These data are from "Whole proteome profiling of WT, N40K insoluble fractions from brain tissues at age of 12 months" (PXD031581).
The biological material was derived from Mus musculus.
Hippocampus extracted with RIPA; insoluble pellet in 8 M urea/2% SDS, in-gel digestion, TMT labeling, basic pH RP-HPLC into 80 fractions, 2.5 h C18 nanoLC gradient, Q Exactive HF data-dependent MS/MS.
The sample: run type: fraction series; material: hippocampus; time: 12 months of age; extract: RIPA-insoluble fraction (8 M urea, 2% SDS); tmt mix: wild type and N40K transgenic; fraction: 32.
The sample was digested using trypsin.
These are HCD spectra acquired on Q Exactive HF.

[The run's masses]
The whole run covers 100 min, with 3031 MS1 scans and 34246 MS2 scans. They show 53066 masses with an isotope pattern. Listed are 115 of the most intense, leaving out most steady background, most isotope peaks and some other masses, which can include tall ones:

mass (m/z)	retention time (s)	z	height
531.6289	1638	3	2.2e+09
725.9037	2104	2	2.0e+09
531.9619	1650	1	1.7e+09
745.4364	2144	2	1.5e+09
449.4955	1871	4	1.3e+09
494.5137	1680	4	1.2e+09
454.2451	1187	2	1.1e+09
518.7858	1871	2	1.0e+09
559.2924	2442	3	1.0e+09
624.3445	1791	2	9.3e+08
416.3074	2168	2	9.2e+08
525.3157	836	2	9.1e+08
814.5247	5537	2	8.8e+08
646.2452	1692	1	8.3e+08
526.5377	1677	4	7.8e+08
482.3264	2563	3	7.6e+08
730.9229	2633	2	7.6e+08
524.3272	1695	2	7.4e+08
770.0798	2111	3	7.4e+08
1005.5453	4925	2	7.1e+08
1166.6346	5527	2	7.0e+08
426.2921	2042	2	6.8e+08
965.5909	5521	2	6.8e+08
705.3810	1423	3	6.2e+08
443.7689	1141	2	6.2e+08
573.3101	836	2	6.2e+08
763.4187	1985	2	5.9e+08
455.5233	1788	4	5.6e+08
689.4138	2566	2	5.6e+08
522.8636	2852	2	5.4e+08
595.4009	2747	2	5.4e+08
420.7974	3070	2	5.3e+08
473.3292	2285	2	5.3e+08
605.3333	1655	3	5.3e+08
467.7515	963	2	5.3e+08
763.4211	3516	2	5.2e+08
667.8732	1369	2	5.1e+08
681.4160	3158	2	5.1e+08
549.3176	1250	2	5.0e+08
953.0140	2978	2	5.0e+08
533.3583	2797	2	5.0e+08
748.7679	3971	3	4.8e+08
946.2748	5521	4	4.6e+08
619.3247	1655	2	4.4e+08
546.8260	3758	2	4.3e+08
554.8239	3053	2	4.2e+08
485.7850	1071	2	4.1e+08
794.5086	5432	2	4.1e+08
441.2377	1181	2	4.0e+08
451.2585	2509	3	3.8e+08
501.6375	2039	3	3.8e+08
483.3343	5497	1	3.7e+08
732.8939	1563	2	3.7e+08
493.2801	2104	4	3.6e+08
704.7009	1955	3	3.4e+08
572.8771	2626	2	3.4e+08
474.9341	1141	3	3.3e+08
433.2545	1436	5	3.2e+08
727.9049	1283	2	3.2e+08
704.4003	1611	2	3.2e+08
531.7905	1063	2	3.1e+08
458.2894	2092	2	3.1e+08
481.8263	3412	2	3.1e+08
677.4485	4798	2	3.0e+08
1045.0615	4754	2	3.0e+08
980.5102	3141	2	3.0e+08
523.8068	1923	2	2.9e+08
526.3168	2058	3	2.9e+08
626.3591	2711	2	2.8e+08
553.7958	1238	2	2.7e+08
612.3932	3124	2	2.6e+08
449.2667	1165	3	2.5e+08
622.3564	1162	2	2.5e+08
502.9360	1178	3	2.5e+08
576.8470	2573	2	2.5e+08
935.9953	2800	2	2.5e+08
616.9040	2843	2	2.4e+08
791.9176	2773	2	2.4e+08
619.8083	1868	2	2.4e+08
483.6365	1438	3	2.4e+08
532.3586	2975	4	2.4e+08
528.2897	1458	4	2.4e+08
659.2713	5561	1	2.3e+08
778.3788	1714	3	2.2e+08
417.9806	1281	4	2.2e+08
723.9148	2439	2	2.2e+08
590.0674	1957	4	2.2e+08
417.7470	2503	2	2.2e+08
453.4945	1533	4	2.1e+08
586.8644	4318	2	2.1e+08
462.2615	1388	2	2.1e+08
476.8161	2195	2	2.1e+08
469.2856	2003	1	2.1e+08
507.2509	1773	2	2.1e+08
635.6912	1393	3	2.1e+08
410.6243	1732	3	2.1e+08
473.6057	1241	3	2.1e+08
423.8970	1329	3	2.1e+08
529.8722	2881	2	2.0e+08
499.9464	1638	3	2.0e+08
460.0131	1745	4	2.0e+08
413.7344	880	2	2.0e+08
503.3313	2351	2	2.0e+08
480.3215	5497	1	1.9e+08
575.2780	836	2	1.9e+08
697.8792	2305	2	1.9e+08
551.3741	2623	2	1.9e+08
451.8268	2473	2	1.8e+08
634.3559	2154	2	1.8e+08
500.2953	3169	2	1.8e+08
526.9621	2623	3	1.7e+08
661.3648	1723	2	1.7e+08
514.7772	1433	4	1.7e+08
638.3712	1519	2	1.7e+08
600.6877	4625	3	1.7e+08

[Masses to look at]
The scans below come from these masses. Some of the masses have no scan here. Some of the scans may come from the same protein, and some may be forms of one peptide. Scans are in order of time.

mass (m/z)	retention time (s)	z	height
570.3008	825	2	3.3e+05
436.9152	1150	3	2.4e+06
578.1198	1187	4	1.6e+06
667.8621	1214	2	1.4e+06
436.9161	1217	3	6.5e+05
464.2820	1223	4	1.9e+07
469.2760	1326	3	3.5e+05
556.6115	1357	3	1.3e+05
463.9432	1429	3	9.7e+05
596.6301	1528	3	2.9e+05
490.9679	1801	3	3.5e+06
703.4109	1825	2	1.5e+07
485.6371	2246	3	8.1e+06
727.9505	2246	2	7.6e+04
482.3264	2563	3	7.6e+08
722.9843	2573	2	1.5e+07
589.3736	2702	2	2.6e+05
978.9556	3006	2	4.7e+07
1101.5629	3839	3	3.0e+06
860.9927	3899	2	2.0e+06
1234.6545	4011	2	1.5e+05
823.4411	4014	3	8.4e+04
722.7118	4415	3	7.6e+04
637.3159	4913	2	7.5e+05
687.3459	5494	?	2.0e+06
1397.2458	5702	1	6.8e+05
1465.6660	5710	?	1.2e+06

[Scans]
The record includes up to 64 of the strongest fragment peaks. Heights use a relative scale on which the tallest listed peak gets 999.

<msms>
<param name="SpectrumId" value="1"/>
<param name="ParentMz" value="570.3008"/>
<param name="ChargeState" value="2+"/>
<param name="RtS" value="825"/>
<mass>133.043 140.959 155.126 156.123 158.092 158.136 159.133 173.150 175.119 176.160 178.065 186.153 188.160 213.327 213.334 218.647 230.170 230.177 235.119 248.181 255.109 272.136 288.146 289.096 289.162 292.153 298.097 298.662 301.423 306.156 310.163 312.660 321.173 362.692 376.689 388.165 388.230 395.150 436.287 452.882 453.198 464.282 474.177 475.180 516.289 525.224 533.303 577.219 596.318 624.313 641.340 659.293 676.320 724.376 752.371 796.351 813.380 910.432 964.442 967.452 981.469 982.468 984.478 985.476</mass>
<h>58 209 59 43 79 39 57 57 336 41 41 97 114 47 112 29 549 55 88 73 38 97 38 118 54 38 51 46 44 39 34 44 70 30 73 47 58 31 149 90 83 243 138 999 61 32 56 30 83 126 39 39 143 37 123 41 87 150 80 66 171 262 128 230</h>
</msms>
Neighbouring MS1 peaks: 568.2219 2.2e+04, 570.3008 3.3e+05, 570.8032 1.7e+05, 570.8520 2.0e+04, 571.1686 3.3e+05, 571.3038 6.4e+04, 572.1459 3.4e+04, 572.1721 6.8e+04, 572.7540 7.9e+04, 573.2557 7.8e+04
Matched peaks: 175.119: y1 | 289.162: y2 | 388.230: y3 | 516.289: y4 | 676.320: y5 | 813.380: y6 | 464.282: b2 | 624.313: b3 | 752.371: b4 | 376.689: b4^2 | 158.092: y1-17 | 272.136: y2-17 | 659.293: y5-17 | 796.351: y6-17 | 436.287: a2 | 596.318: a3 | 724.376: a4 | 388.165: int. C[Carbamidomethyl]QV | 525.224: int. HC[Carbamidomethyl]QV | 133.043: imm C(cam) | 230.170: whole tag
Candidates:
- [TMT6plex]-PHC[Carbamidomethyl]QVNR	0.99

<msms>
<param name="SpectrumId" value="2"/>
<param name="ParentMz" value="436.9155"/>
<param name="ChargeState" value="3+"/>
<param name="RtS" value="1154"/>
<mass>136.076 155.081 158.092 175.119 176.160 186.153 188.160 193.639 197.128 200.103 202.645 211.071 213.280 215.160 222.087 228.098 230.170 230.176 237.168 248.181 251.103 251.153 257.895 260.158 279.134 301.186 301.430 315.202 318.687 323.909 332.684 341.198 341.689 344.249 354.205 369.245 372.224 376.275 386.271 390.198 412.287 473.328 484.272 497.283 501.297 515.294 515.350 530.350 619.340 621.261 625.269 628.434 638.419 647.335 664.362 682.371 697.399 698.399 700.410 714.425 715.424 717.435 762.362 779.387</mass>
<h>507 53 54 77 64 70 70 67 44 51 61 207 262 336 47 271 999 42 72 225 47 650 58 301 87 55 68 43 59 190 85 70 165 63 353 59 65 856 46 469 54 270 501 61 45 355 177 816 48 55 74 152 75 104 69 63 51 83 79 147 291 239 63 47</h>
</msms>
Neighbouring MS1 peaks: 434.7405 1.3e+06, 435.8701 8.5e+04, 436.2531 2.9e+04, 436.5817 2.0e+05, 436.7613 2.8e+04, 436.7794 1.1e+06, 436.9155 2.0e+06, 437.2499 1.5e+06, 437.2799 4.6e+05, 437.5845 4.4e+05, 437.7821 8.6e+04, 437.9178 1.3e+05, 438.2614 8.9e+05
Matched peaks: 376.275: y1 | 473.328: y2 | 237.168: y2^2 | 530.350: y3 | 386.271: b1 | 193.639: b1^2 | 501.297: b2 | 251.153: b2^2 | 664.362: b3 | 332.684: b3^2 | 779.387: b4 | 390.198: b4^2 | 484.272: b2-17 | 647.335: b3-17 | 762.362: b4-17 | 155.081: int. GP | 136.076: imm Y | 230.170: whole tag
Candidates:
- [TMT6plex]-RDYN[Deamidated]GPK[TMT6plex]	0.99

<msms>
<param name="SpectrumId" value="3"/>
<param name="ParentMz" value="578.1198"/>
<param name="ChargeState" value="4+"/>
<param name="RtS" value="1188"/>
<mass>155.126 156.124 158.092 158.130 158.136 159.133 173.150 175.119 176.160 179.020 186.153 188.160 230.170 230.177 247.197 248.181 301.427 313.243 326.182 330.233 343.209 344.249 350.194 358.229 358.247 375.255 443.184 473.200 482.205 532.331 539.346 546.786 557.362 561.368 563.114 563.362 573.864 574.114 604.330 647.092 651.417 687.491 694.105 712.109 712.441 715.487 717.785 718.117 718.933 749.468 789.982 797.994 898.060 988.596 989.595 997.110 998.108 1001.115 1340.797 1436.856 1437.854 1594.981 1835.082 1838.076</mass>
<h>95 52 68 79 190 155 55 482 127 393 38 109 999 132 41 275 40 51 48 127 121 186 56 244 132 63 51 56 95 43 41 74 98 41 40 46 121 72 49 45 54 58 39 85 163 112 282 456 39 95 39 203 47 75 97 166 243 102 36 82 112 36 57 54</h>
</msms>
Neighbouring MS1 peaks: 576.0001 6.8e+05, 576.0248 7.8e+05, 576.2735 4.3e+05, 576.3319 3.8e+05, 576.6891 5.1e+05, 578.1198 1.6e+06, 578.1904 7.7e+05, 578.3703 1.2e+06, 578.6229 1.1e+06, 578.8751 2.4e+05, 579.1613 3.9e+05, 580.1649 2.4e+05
Matched peaks: 175.119: y1 | 343.209: y3 | 749.468: y9^2 | 1594.981: y10 | 797.994: y10^2 | 532.331: y10^3 | 651.417: y11^3 | 358.229: b1 | 715.487: b2 | 358.247: b2^2 | 158.092: y1-17 | 326.182: y3-17 | 330.233: a1 | 687.491: a2 | 573.864: precursor-17^4 | 230.170: whole tag | 574.114: precursor-17^4 isotope
Candidates:
- [TMT6plex]-QK[TMT6plex]PPQK[TMT6plex]SK[TMT6plex]QPAR	0.90

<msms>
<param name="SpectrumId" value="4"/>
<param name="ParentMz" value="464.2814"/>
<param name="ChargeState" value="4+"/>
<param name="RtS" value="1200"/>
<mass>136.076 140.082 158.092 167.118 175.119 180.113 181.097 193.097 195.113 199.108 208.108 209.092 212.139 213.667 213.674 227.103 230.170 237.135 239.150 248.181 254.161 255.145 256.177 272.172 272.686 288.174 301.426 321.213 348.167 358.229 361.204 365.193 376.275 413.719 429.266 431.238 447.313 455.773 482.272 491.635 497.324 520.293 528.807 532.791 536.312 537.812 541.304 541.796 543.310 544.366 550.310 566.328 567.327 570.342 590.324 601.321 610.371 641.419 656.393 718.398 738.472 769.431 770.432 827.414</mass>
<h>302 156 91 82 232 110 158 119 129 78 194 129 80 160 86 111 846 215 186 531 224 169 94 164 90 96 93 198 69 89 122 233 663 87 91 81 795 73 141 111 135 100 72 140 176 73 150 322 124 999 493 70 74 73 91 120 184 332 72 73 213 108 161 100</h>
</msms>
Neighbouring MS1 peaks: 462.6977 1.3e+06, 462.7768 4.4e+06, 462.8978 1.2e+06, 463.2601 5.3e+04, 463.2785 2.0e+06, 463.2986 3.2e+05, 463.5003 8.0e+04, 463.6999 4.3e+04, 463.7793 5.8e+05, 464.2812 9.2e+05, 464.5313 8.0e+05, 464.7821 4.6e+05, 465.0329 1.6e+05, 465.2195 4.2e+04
Matched peaks: 376.275: y1 | 447.313: y2 | 544.366: y3 | 272.686: y3^2 | 641.419: y4 | 321.213: y4^2 | 738.472: y5 | 497.324: y7^2 | 610.371: y9^2 | 491.635: y11^3 | 431.238: b7^2 | 208.108: b2-18 | 209.092: b2-17 | 365.193: b3-17 | 550.310: b9-17^2 | 482.272: int. RPEV | 230.170: whole tag
Candidates:
- QPRPRPEVRPPPAK[TMT6plex]	0.99

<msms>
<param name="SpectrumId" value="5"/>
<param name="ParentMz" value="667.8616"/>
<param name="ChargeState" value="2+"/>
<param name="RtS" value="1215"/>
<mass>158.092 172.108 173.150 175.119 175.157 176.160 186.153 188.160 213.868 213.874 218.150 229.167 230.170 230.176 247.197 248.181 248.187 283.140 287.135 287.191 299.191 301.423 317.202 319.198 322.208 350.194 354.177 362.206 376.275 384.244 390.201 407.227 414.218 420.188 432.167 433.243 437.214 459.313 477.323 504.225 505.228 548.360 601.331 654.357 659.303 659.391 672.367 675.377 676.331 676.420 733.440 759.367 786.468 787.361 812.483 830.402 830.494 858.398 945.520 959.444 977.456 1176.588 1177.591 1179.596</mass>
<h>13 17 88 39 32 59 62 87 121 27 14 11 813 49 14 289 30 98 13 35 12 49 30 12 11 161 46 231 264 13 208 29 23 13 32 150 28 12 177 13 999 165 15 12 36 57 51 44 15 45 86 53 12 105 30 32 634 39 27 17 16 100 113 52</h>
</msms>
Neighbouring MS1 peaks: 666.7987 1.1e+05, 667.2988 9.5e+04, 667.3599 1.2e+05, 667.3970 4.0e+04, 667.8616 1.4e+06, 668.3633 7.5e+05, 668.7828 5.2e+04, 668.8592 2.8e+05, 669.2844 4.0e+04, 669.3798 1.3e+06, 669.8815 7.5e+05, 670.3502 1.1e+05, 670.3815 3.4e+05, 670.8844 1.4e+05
Matched peaks: 376.275: y1 | 477.323: y2 | 548.360: y3 | 676.420: y4 | 733.440: y5 | 830.494: y6 | 945.520: y7 | 390.201: b1 | 505.228: b2 | 659.303: b4 | 787.361: b5 | 858.398: b6 | 959.444: b7 | 459.313: y2-18 | 659.391: y4-17 | 812.483: y6-18 | 362.206: a1 | 759.367: a5 | 830.402: a6 | 283.140: int. PGQ | 354.177: int. PGQA | 230.170: whole tag
Candidates:
- [TMT6plex]-C[Carbamidomethyl]DPGQATK[TMT6plex]	0.99

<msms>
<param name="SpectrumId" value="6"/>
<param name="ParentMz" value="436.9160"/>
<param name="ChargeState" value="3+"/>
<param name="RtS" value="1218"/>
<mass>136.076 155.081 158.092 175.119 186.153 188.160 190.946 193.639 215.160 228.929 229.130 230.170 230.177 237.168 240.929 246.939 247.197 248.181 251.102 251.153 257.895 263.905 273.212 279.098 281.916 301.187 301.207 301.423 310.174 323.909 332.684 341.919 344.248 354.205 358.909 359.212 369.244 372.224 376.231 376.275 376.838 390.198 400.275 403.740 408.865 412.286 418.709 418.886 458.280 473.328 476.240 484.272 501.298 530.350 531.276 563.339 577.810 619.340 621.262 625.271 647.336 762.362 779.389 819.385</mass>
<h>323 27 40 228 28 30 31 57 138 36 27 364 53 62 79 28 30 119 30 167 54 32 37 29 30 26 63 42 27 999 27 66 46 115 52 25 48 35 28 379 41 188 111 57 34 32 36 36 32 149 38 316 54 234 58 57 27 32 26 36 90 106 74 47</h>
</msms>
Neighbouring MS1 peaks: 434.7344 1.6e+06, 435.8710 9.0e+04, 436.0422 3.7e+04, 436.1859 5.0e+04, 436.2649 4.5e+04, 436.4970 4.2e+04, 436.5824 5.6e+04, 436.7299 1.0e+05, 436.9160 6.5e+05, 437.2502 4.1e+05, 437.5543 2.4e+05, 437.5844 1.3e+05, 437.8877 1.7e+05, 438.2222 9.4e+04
The same precursor as scan 2. The peaks in common include that scan's b2^2, b3^2, b4, b4^2, y1, y2, y2^2 and y3.
Matched peaks: 376.275: y1 | 473.328: y2 | 237.168: y2^2 | 530.350: y3 | 193.639: b1^2 | 501.298: b2 | 251.153: b2^2 | 332.684: b3^2 | 779.389: b4 | 390.198: b4^2 | 418.709: b5^2 | 484.272: b2-17 | 647.336: b3-17 | 762.362: b4-17 | 819.385: b5-17 | 136.076: imm Y | 230.170: whole tag
Candidates:
- [TMT6plex]-RDYN[Deamidated]GPK[TMT6plex]	0.99

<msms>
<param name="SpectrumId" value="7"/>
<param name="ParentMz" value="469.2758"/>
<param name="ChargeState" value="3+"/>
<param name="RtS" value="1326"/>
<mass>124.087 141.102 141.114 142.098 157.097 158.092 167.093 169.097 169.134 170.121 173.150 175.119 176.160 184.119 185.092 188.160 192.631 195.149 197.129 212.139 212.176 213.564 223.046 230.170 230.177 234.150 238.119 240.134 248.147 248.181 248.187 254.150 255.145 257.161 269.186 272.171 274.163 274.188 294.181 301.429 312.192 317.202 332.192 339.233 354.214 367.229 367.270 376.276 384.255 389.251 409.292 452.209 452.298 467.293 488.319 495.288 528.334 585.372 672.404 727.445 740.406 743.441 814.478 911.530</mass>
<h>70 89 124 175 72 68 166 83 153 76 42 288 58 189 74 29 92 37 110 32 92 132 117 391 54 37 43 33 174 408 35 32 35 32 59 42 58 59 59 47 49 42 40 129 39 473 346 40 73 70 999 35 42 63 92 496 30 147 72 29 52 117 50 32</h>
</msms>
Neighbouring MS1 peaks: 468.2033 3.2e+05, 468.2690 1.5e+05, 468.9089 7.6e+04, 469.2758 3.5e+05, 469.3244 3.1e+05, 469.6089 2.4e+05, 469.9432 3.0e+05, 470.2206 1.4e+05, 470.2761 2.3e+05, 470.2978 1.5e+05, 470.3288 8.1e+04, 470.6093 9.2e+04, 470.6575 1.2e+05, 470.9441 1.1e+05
Matched peaks: -
Candidates: no reliable match

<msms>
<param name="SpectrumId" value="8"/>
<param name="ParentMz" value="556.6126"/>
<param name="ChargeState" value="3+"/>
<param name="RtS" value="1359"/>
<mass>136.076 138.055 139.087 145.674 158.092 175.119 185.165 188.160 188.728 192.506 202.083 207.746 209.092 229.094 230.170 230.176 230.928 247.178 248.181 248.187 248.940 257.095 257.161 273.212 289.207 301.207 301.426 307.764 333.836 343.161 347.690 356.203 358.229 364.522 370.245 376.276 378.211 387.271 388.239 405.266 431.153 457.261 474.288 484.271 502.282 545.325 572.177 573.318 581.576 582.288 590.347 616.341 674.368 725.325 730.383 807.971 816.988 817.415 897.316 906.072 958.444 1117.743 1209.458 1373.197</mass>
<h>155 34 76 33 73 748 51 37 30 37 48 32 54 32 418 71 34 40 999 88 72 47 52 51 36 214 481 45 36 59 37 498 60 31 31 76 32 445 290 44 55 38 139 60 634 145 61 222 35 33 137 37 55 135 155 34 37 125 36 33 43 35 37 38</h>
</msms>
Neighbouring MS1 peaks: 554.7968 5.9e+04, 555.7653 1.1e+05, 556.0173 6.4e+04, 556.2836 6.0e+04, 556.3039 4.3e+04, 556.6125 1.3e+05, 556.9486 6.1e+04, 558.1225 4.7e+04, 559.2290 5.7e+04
Matched peaks: 175.119: y1 | 387.271: y3 | 616.341: y5 | 730.383: y6 | 817.415: y7 | 301.207: b1 | 388.239: b2 | 502.282: b3 | 573.318: b4 | 158.092: y1-17 | 257.161: y2-17 | 370.245: y3-17 | 484.271: b3-18 | 273.212: a1 | 474.288: a3 | 545.325: a4 | 202.083: int. SN | 229.094: int. NN | 343.161: int. NDL | 431.153: int. SNND | 230.170: whole tag
Candidates:
- [TMT6plex]-ASNAMM[Oxidation]SNNDLVR	0.60
- [TMT6plex]-ASNAM[Oxidation]MSNNDLVR	0.30

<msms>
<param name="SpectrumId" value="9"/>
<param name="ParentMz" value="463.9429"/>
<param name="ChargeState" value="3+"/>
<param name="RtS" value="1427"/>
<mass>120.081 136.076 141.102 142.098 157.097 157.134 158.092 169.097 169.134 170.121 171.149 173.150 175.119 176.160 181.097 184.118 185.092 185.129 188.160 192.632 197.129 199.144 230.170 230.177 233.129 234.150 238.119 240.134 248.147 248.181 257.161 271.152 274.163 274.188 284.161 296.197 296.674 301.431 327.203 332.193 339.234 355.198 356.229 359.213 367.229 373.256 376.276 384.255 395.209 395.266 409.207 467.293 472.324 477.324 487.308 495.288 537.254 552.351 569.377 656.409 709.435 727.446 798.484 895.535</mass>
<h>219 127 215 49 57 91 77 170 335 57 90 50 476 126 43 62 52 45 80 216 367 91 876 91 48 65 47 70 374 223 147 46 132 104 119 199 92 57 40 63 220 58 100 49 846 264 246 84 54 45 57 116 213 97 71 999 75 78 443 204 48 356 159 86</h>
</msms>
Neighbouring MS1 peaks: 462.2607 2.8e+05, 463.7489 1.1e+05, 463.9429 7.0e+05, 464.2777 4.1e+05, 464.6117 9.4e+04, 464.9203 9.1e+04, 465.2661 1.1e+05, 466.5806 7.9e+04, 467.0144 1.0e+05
Matched peaks: 175.119: y1 | 274.188: y2 | 373.256: y3 | 472.324: y4 | 569.377: y5 | 656.409: y6 | 727.446: y7 | 798.484: y8 | 895.535: y9 | 367.229: b1 | 184.118: b1^2 | 495.288: b2 | 248.147: b2^2 | 296.674: b3^2 | 332.193: b4^2 | 158.092: y1-17 | 257.161: y2-17 | 356.229: y3-17 | 552.351: y5-17 | 709.435: y7-18 | 339.234: a1 | 467.293: a2 | 141.102: int. PA-28 | 157.097: int. SP-28 | 169.097: int. PA | 169.134: int. PV-28 | 171.149: int. VV-28 | 185.092: int. SP | 197.129: int. PV | 199.144: int. VV | 240.134: int. PAA | 284.161: int. SPV | 296.197: int. PVV | 355.198: int. ASPV | 395.266: int. PVVV | 230.170: whole tag
Candidates:
- [TMT6plex]-HQPAASPVVVR	0.99

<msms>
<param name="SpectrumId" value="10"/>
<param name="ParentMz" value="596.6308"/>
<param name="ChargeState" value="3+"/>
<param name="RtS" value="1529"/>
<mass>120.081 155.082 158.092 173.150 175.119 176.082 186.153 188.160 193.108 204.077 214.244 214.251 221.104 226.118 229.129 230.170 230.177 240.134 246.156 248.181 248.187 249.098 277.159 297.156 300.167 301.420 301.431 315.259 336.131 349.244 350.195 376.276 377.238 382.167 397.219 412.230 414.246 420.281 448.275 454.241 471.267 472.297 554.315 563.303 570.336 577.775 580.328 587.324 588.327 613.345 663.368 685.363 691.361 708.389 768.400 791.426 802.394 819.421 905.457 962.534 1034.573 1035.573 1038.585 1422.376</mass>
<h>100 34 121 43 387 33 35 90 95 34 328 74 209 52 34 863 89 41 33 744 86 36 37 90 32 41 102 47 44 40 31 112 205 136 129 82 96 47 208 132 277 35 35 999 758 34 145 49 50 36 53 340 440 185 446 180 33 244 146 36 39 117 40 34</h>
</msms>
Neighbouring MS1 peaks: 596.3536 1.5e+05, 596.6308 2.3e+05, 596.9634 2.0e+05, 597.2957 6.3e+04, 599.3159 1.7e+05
Matched peaks: 175.119: y1 | 246.156: y2 | 414.246: y4 | 471.267: y5 | 570.336: y6 | 685.363: y7 | 377.238: b1 | 448.275: b2 | 563.303: b3 | 691.361: b4 | 819.421: b5 | 158.092: y1-17 | 229.129: y2-17 | 300.167: y3-17 | 397.219: y4-17 | 454.241: y5-17 | 277.159: y6-17^2 | 768.400: y8-64 | 905.457: y9-64 | 802.394: b5-17 | 349.244: a1 | 420.281: a2 | 663.368: a4 | 791.426: a5 | 155.082: int. GP | 226.118: int. GPA | 240.134: int. PAA | 297.156: int. GPAA | 120.081: imm F | 230.170: whole tag
Candidates:
- [TMT6plex]-FADQQHM[Oxidation]DVGPAAR	0.99

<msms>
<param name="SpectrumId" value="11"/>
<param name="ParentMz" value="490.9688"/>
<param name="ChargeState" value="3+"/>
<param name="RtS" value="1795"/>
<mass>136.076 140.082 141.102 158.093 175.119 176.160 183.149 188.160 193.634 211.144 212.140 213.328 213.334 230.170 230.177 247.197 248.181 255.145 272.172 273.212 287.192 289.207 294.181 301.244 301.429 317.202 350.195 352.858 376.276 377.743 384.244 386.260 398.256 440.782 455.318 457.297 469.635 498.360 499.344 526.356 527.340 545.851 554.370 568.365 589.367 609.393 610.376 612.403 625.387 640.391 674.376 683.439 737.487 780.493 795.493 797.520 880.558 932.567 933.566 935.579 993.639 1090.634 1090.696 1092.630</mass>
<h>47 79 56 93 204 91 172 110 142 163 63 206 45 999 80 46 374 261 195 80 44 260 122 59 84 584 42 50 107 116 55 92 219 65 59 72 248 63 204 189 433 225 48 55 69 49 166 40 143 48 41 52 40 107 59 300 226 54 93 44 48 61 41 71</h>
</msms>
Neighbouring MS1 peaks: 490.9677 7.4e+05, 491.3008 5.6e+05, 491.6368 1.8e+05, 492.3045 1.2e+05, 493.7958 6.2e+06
Matched peaks: 175.119: y1 | 272.172: y2 | 797.520: y5 | 317.202: b1 | 527.340: b3 | 674.376: b4 | 158.093: y1-17 | 255.145: y2-17 | 612.403: y3-17 | 683.439: y4-17 | 780.493: y5-17 | 880.558: y6-64 | 993.639: y7-64 | 1090.696: y8-64 | 610.376: b4-64 | 289.207: a1 | 386.260: a2 | 499.344: a3 | 469.635: precursor-64^3 | 526.356: int. PAK[TMT6plex] | 230.170: whole tag
Candidates:
- [TMT6plex]-SPLM[Oxidation]PAK[TMT6plex]PR	0.99

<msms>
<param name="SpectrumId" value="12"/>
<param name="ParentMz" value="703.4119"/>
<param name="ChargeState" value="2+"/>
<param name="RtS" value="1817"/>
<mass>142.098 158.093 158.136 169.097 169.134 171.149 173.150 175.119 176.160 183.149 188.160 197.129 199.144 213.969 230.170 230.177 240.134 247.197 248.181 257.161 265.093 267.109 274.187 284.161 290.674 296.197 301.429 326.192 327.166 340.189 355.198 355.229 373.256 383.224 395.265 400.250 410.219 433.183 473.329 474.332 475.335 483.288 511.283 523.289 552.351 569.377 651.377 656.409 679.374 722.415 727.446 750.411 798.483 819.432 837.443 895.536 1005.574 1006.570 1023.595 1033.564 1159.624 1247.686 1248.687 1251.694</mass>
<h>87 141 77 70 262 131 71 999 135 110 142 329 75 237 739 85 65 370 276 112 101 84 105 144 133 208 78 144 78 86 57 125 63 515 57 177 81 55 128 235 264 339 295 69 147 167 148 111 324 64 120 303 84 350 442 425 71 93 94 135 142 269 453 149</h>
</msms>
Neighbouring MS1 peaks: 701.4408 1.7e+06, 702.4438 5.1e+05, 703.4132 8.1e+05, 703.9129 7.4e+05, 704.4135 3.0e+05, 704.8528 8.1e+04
Against scan 9, the neutral mass is about 16.00 Da heavier. Recurring here: scan 9's y1, y2, y3, y5, y6, y7, y8 and y9. Moved by the same mass: that scan's b1 to 383.224, b2 to 511.283.
Matched peaks: 175.119: y1 | 274.187: y2 | 373.256: y3 | 569.377: y5 | 656.409: y6 | 727.446: y7 | 798.483: y8 | 895.536: y9 | 1023.595: y10 | 383.224: b1 | 511.283: b2 | 679.374: b4 | 750.411: b5 | 837.443: b6 | 1033.564: b8 | 158.093: y1-17 | 257.161: y2-17 | 552.351: y5-17 | 1006.570: y10-17 | 819.432: b6-18 | 410.219: b6-18^2 | 355.229: a1 | 483.288: a2 | 651.377: a4 | 722.415: a5 | 1005.574: a8 | 169.097: int. PA | 169.134: int. PV-28 | 171.149: int. VV-28 | 197.129: int. PV | 199.144: int. VV | 240.134: int. PAA | 284.161: int. SPV | 296.197: int. PVV | 327.166: int. PAAS | 355.198: int. ASPV | 395.265: int. PVVV | 523.289: int. PAASPV | 230.170: whole tag
Candidates:
- [TMT6plex]-H[Oxidation]QPAASPVVVR	0.90

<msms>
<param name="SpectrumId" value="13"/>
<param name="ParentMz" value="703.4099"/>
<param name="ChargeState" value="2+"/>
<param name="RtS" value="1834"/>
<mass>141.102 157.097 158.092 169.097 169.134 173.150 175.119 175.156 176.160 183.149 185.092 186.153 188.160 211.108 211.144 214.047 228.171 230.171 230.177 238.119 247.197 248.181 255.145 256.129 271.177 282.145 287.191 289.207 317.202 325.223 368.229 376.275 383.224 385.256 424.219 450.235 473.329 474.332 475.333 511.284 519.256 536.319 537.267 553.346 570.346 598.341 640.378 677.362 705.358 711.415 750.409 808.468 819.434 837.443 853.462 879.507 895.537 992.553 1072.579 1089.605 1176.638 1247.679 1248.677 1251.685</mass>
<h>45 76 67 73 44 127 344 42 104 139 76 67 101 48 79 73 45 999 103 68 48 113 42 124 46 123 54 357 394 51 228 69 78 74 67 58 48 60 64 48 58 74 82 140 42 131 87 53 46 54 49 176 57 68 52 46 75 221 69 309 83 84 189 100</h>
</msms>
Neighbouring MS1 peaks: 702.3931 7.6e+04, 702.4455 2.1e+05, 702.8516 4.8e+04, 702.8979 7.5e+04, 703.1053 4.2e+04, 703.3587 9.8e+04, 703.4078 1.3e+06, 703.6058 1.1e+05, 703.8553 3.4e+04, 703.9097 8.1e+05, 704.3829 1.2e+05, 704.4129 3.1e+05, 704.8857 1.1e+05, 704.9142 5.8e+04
Matched peaks: 175.119: y1 | 895.537: y9 | 383.224: b1 | 511.284: b2 | 750.409: b5 | 837.443: b6 | 158.092: y1-17 | 819.434: b6-18 | 230.171: whole tag
Candidates:
- [TMT6plex]-H[Oxidation]QPAASPVVVR	0.40
- something else	0.60

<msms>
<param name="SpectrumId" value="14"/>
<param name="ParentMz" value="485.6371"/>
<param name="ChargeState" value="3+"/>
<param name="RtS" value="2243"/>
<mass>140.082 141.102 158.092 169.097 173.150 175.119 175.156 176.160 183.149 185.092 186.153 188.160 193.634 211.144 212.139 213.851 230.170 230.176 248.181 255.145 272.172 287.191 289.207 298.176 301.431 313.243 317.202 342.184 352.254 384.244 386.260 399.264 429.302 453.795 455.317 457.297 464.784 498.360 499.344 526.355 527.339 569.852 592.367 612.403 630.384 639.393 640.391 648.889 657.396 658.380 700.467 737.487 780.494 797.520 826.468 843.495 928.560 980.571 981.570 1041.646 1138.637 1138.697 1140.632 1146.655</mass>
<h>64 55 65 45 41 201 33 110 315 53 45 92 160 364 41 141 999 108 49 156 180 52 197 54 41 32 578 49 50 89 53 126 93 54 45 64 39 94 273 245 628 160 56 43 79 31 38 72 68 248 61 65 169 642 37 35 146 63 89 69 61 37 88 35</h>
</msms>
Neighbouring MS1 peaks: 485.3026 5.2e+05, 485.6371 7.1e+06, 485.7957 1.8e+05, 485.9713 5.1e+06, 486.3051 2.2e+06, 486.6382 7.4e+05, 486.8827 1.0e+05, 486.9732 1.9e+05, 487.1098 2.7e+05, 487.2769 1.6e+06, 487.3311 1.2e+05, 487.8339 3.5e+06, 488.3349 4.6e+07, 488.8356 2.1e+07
Compared with scan 11, the neutral mass is about 16.00 Da lighter. The peaks in common include that scan's b1, b3, y1, y2 and y5. Shifted by that mass: that scan's b4 to 658.380.
Matched peaks: 175.119: y1 | 272.172: y2 | 700.467: y4 | 797.520: y5 | 399.264: y5^2 | 928.560: y6 | 464.784: y6^2 | 1041.646: y7 | 1138.697: y8 | 569.852: y8^2 | 317.202: b1 | 527.339: b3 | 658.380: b4 | 826.468: b6 | 592.367: b7^2 | 158.092: y1-17 | 255.145: y2-17 | 612.403: y3-17 | 780.494: y5-17 | 289.207: a1 | 386.260: a2 | 499.344: a3 | 630.384: a4 | 141.102: int. PA-28 | 169.097: int. PA | 183.149: int. PL-28 | 211.144: int. PL | 342.184: int. PLM | 429.302: int. AK[TMT6plex] | 455.317: int. K[TMT6plex]P | 526.355: int. PAK[TMT6plex] | 657.396: int. MPAK[TMT6plex] | 230.170: whole tag
Candidates:
- [TMT6plex]-SPLMPAK[TMT6plex]PR	0.99

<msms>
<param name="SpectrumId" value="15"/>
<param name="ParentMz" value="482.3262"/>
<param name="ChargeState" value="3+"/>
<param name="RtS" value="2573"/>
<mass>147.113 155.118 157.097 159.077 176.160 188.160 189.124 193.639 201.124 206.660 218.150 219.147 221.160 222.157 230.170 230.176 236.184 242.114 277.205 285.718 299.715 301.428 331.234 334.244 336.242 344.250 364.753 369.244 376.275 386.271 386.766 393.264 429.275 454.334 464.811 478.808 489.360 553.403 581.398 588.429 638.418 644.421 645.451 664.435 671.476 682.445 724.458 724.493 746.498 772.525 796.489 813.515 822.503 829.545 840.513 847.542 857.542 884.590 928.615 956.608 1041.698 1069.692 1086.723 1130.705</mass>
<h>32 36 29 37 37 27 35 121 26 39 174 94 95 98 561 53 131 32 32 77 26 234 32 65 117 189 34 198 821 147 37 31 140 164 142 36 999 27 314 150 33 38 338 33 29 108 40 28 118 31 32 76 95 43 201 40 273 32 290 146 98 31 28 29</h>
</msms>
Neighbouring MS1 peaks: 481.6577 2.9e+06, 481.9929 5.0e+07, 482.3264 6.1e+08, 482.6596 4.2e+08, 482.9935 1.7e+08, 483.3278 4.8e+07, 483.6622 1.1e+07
Matched peaks: 376.275: y1 | 489.360: y2 | 588.429: y3 | 645.451: y4 | 746.498: y5 | 847.542: y6 | 386.271: b1 | 193.639: b1^2 | 299.715: b3^2 | 857.542: b6 | 429.275: b6^2 | 956.608: b7 | 478.808: b7^2 | 1069.692: b8 | 581.398: b3-17 | 682.445: b4-17 | 840.513: b6-17 | 829.545: a6 | 928.615: a7 | 1041.698: a8 | 157.097: int. GV | 159.077: int. TG | 201.124: int. VT | 230.170: whole tag
Candidates:
- [TMT6plex]-RLVTTGVLK[TMT6plex]	0.99

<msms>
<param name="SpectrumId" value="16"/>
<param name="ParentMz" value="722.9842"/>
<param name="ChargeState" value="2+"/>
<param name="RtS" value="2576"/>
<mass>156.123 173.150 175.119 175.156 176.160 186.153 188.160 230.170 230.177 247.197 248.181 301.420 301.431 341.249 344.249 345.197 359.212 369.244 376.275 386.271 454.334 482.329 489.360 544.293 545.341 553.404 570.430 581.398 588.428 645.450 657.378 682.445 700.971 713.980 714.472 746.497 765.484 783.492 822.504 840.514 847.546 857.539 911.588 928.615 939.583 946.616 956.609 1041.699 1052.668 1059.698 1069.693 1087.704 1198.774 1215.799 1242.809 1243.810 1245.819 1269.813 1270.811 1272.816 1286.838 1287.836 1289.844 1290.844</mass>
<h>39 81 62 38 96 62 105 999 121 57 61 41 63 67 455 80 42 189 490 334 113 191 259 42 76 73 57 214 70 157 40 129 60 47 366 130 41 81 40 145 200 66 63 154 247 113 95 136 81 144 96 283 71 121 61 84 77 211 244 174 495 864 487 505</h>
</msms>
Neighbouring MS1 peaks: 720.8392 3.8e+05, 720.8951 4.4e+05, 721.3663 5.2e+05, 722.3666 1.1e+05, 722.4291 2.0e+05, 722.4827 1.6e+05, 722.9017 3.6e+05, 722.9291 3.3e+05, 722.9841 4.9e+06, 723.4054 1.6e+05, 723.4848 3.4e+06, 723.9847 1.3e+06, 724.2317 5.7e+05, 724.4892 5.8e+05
The same neutral mass as scan 15, in a different charge state and at about the same time. Shared peaks include scan 15's b7, b8, y1, y2, y3, y4, y5 and y6.
Matched peaks: 376.275: y1 | 489.360: y2 | 588.428: y3 | 645.450: y4 | 746.497: y5 | 847.546: y6 | 946.616: y7 | 1059.698: y8 | 386.271: b1 | 857.539: b6 | 956.609: b7 | 1069.693: b8 | 482.329: b2-17 | 581.398: b3-17 | 682.445: b4-17 | 783.492: b5-17 | 840.514: b6-17 | 939.583: b7-17 | 1052.668: b8-17 | 570.430: a3 | 928.615: a7 | 1041.699: a8 | 713.980: precursor-18^2 | 714.472: precursor-17^2 | 230.170: whole tag
Candidates:
- [TMT6plex]-RLVTTGVLK[TMT6plex]	0.99

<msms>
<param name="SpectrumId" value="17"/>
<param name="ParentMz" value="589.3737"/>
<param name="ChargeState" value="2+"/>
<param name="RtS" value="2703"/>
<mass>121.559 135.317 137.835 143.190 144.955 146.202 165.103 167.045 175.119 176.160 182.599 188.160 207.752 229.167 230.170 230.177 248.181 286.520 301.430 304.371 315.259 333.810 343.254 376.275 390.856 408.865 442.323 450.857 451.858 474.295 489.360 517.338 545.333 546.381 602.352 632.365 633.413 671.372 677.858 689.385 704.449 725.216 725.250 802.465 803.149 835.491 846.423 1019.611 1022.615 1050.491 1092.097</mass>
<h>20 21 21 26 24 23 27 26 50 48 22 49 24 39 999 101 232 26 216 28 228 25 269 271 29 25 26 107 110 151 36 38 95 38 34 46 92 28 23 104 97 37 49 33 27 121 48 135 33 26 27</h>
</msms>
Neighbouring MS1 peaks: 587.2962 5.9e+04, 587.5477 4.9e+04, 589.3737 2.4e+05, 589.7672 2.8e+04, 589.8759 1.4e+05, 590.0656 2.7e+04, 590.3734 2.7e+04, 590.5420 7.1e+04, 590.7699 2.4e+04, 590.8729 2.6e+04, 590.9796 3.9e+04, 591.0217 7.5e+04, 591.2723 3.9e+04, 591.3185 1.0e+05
Matched peaks: 376.275: y1 | 489.360: y2 | 546.381: y3 | 633.413: y4 | 704.449: y5 | 835.491: y6 | 343.254: b1 | 474.295: b2 | 545.333: b3 | 632.365: b4 | 689.385: b5 | 802.465: b6 | 671.372: b5-18 | 315.259: a1 | 517.338: a3 | 230.170: whole tag
Candidates:
- [TMT6plex]-IMASGIK[TMT6plex]	0.99

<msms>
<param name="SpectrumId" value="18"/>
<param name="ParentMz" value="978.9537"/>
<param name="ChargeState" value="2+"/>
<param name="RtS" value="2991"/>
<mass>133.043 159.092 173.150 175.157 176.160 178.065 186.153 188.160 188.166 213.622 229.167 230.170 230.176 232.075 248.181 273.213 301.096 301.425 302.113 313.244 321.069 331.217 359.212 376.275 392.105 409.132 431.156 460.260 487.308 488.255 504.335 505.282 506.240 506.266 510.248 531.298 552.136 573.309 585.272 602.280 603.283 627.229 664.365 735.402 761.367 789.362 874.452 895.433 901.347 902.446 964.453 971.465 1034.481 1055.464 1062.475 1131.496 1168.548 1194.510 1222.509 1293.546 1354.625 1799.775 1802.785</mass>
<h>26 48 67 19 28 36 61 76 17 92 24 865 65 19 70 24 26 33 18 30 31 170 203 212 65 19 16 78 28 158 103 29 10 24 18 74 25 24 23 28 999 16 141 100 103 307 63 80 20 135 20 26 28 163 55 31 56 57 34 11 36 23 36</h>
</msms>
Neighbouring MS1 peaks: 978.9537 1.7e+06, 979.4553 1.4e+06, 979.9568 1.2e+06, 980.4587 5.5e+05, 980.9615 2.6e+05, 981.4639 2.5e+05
Matched peaks: 376.275: y1 | 504.335: y2 | 664.365: y3 | 735.402: y4 | 895.433: y5 | 1055.464: y6 | 1168.548: y7 | 1354.625: y8 | 359.212: b1 | 488.255: b2 | 603.283: b3 | 789.362: b4 | 902.446: b5 | 1062.475: b6 | 1222.509: b7 | 1293.546: b8 | 487.308: y2-17 | 585.272: b3-18 | 331.217: a1 | 460.260: a2 | 761.367: a4 | 874.452: a5 | 1034.481: a6 | 1194.510: a7 | 232.075: int. C[Carbamidomethyl]A | 302.113: int. DW | 321.069: int. C[Carbamidomethyl]C[Carbamidomethyl] | 392.105: int. C[Carbamidomethyl]C[Carbamidomethyl]A | 431.156: int. EDW | 552.136: int. C[Carbamidomethyl]C[Carbamidomethyl]AC[Carbamidomethyl] | 133.043: imm C(cam) | 159.092: imm W | 230.170: whole tag
Candidates:
- [TMT6plex]-EEDWIC[Carbamidomethyl]C[Carbamidomethyl]AC[Carbamidomethyl]QK[TMT6plex]	0.99

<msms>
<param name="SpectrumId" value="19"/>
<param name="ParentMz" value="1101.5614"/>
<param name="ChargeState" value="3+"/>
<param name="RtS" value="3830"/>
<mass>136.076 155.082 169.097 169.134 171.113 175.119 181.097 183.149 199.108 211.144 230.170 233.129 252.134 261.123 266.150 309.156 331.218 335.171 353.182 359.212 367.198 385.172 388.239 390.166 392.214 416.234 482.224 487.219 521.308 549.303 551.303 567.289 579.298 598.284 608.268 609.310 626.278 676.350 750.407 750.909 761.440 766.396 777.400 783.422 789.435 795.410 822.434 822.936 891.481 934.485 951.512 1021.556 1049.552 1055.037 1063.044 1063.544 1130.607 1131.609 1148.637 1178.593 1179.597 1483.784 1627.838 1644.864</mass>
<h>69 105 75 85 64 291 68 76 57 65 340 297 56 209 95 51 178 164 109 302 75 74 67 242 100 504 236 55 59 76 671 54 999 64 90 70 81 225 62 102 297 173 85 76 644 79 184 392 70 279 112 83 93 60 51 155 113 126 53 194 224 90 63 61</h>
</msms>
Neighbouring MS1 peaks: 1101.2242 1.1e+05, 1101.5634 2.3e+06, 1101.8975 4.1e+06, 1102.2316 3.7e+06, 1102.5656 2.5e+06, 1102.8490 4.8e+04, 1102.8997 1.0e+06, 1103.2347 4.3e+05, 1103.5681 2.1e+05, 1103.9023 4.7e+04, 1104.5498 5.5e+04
Matched peaks: 175.119: y1 | 331.218: y2 | 388.239: y3 | 783.422: y8 | 392.214: y8^2 | 951.512: y10 | 750.407: y16^2 | 822.434: y18^2 | 1063.044: y23^2 | 359.212: b1 | 416.234: b2 | 579.298: b3 | 676.350: b4 | 789.435: b5 | 1049.552: b7 | 1178.593: b8 | 335.171: y7-17^2 | 766.396: y8-17 | 934.485: y10-17 | 1130.607: y12-17 | 551.303: a3 | 761.440: a5 | 1021.556: a7 | 155.082: int. PG | 169.097: int. PA | 171.113: int. PT-28 | 181.097: int. PT-18 | 183.149: int. PL-28 | 199.108: int. PT | 211.144: int. PL | 233.129: int. YP-28 | 252.134: int. PGP | 261.123: int. YP | 266.150: int. PPA | 309.156: int. PGPG | 353.182: int. PGPT | 367.198: int. PPAT | 385.172: int. PATD | 390.166: int. PYE | 482.224: int. PPATD | 487.219: int. PYEP | 549.303: int. PGPTPV | 136.076: imm Y | 230.170: whole tag | 750.909: y16^2 isotope | 1131.609: y12-17 isotope | 1179.597: b8 isotope
Candidates:
- [TMT6plex]-EGYPLPYEPPATDGSPGPTPVPAPGPGSGRR	0.90

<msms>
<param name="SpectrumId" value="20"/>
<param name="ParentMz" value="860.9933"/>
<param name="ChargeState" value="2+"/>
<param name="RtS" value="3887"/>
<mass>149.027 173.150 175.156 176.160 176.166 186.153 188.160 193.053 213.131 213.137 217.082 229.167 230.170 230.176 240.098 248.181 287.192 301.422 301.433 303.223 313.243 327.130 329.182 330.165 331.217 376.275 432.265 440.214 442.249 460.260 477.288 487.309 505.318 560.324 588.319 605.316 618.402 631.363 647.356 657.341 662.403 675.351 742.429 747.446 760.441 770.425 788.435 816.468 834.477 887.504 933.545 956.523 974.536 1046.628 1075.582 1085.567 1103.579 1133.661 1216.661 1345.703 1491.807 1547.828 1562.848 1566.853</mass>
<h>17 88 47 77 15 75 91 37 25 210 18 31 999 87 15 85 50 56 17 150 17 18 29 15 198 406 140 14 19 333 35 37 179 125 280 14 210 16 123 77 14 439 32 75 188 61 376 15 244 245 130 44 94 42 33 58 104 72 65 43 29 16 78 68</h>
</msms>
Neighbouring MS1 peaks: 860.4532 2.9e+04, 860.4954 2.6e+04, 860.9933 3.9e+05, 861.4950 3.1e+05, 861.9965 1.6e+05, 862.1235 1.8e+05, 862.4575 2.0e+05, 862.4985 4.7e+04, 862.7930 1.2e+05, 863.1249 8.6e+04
Matched peaks: 376.275: y1 | 505.318: y2 | 618.402: y3 | 747.446: y4 | 834.477: y5 | 933.545: y6 | 1046.628: y7 | 1133.661: y8 | 631.363: y9^2 | 331.217: b1 | 460.260: b2 | 588.319: b3 | 675.351: b4 | 788.435: b5 | 887.504: b6 | 974.536: b7 | 1103.579: b8 | 1216.661: b9 | 1345.703: b10 | 487.309: y2-18 | 816.468: y5-18 | 442.249: b2-18 | 657.341: b4-18 | 770.425: b5-18 | 956.523: b7-18 | 1085.567: b8-18 | 303.223: a1 | 432.265: a2 | 560.324: a3 | 647.356: a4 | 760.441: a5 | 1075.582: a8 | 217.082: int. SE | 329.182: int. QSL | 330.165: int. SEL | 230.170: whole tag
Candidates:
- [TMT6plex]-TEQSLVSELEK[TMT6plex]	0.99

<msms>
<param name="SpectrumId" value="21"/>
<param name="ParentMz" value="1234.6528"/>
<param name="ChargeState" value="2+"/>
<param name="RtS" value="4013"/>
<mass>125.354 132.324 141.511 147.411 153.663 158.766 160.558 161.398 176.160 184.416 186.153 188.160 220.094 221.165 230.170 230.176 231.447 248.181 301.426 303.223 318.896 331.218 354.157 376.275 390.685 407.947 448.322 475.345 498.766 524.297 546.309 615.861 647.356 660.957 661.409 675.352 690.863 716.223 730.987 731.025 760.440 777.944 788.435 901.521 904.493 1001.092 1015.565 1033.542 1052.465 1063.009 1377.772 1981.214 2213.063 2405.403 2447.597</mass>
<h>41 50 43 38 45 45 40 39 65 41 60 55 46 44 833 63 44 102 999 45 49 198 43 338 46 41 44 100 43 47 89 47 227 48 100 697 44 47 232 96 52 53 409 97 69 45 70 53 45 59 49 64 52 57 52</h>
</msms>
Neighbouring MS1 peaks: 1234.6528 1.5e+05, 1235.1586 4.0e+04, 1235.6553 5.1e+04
Matched peaks: 376.275: y1 | 475.345: y2 | 661.409: y4 | 904.493: y6 | 1033.542: y7 | 331.218: b1 | 546.309: b3 | 675.352: b4 | 788.435: b5 | 901.521: b6 | 1015.565: b7 | 303.223: a1 | 647.356: a4 | 760.440: a5 | 230.170: whole tag
Candidates:
- [TMT6plex]-TSQEILNSSFVEENGEVK[TMT6plex]	0.99

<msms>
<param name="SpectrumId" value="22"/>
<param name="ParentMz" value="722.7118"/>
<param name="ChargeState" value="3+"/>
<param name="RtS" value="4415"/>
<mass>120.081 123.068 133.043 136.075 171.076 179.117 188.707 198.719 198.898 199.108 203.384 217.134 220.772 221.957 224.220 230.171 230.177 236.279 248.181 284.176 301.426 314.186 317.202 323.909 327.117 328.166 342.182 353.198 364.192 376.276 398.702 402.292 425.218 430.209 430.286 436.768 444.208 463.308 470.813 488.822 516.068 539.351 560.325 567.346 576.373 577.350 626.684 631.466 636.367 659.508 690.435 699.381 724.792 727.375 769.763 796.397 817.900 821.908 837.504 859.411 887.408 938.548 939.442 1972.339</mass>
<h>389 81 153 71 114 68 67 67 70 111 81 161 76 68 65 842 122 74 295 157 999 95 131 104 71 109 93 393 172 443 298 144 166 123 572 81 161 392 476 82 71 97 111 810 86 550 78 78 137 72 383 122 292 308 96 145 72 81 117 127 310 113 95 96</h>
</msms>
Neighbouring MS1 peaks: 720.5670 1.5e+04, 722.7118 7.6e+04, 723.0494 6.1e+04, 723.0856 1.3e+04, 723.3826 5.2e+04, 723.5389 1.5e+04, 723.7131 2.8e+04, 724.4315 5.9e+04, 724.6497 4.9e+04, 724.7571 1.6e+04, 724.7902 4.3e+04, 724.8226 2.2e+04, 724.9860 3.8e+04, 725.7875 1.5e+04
Matched peaks: 376.276: y1 | 463.308: y2 | 577.350: y3 | 690.435: y4 | 837.504: y5 | 938.548: y6 | 317.202: b1 | 430.286: b2 | 567.346: b3 | 284.176: b3^2 | 727.375: b4 | 364.192: b4^2 | 887.408: b5 | 444.208: b5^2 | 560.325: y3-17 | 402.292: a2 | 539.351: a3 | 699.381: a4 | 859.411: a5 | 342.182: int. PPF | 120.081: imm F | 133.043: imm C(cam) | 230.171: whole tag
Candidates:
- [TMT6plex]-SIHC[Carbamidomethyl]C[Carbamidomethyl]PPFTFLNSK[TMT6plex]	0.99

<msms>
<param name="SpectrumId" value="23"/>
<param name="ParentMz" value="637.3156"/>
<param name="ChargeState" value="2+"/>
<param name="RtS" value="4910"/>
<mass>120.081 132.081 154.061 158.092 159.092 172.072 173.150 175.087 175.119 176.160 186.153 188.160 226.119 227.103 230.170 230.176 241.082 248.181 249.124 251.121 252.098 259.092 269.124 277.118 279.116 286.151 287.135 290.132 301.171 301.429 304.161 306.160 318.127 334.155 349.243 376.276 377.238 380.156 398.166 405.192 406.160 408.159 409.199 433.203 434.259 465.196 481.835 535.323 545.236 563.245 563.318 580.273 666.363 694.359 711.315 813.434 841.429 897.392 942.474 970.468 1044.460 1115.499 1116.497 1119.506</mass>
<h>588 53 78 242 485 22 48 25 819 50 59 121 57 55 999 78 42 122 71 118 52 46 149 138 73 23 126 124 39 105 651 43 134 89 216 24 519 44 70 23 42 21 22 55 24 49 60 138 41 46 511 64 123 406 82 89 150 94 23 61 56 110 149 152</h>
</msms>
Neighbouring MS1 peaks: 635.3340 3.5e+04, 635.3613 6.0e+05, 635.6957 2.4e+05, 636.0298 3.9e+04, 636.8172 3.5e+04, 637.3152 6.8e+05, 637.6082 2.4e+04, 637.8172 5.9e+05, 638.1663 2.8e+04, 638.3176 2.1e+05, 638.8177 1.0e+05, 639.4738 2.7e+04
Matched peaks: 175.119: y1 | 304.161: y2 | 433.203: y3 | 580.273: y4 | 711.315: y5 | 897.392: y6 | 377.238: b1 | 563.318: b2 | 694.359: b3 | 841.429: b4 | 970.468: b5 | 158.092: y1-17 | 286.151: y2-18 | 287.135: y2-17 | 563.245: y4-17 | 349.243: a1 | 535.323: a2 | 666.363: a3 | 813.434: a4 | 942.474: a5 | 241.082: int. EE-18 | 249.124: int. FE-28 | 251.121: int. MF-28 | 259.092: int. EE | 277.118: int. FE | 279.116: int. MF | 290.132: int. WM-28 | 318.127: int. WM | 406.160: int. FEE | 408.159: int. MFE | 465.196: int. WMF | 120.081: imm F | 159.092: imm W | 230.170: whole tag
Candidates:
- [TMT6plex]-FWMFEER	0.99

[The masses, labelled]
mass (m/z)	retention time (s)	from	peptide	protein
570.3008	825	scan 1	[TMT6plex]-PHC[Carbamidomethyl]QVNR	Gabbr1
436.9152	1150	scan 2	[TMT6plex]-RDYN[Deamidated]GPK[TMT6plex]	Dlgap3
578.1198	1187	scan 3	[TMT6plex]-QK[TMT6plex]PPQK[TMT6plex]SK[TMT6plex]QPAR	Mobp
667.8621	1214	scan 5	[TMT6plex]-C[Carbamidomethyl]DPGQATK[TMT6plex]	Gabbr1
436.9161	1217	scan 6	[TMT6plex]-RDYN[Deamidated]GPK[TMT6plex]	Dlgap3
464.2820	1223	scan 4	QPRPRPEVRPPPAK[TMT6plex]	Mobp
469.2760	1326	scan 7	not assigned	-
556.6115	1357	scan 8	[TMT6plex]-ASNAMM[Oxidation]SNNDLVR (site uncertain)	Tmod1
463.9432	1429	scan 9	[TMT6plex]-HQPAASPVVVR	Mobp
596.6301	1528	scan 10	[TMT6plex]-FADQQHM[Oxidation]DVGPAAR	Dlgap3
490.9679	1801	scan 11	[TMT6plex]-SPLM[Oxidation]PAK[TMT6plex]PR	Mobp
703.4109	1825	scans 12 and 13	[TMT6plex]-H[Oxidation]QPAASPVVVR	Mobp
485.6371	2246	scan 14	[TMT6plex]-SPLMPAK[TMT6plex]PR	Mobp
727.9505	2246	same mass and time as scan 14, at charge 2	[TMT6plex]-SPLMPAK[TMT6plex]PR	Mobp
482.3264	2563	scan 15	[TMT6plex]-RLVTTGVLK[TMT6plex]	H1-0
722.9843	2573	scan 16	[TMT6plex]-RLVTTGVLK[TMT6plex]	H1-0
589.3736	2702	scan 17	[TMT6plex]-IMASGIK[TMT6plex]	Prdm2
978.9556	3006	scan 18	[TMT6plex]-EEDWIC[Carbamidomethyl]C[Carbamidomethyl]AC[Carbamidomethyl]QK[TMT6plex]	Mobp
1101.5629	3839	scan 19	[TMT6plex]-EGYPLPYEPPATDGSPGPTPVPAPGPGSGRR	Dlgap3
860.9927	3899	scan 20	[TMT6plex]-TEQSLVSELEK[TMT6plex]	Luzp1
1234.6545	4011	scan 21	[TMT6plex]-TSQEILNSSFVEENGEVK[TMT6plex]	Prdm2
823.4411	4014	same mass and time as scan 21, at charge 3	[TMT6plex]-TSQEILNSSFVEENGEVK[TMT6plex]	Prdm2
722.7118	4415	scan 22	[TMT6plex]-SIHC[Carbamidomethyl]C[Carbamidomethyl]PPFTFLNSK[TMT6plex]	Mobp
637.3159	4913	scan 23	[TMT6plex]-FWMFEER	Ndufs2
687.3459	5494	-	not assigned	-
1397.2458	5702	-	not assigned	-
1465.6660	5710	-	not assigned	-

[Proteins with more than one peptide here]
- Scans 1 and 5: 2 peptides of Gamma-aminobutyric acid type B receptor subunit 1 (Gabbr1, Q9WV18). These scans cover residues 154-160 and 219-226 of its 960 residues.
- Scans 2, 6, 10 and 19: 3 peptides of Disks large-associated protein 3 (Dlgap3, Q6PFD5). These scans cover residues 17-30, 192-198 and 739-769 of its 977 residues.
- Scans 3, 4, 9, 11, 12, 14, 18 and 22: 6 peptides of Myelin-associated oligodendrocyte basic protein (Mobp, Q9D2P8). These scans cover residues 23-36, 57-67, 80-90, 98-106 and 123-148 of its 170 residues. Scan 13 may belong here too.
- Scans 17 and 21: 2 peptides of PR domain zinc finger protein 2 (Prdm2, A2A7B5). These scans cover residues 457-474 and 1266-1272 of its 1709 residues.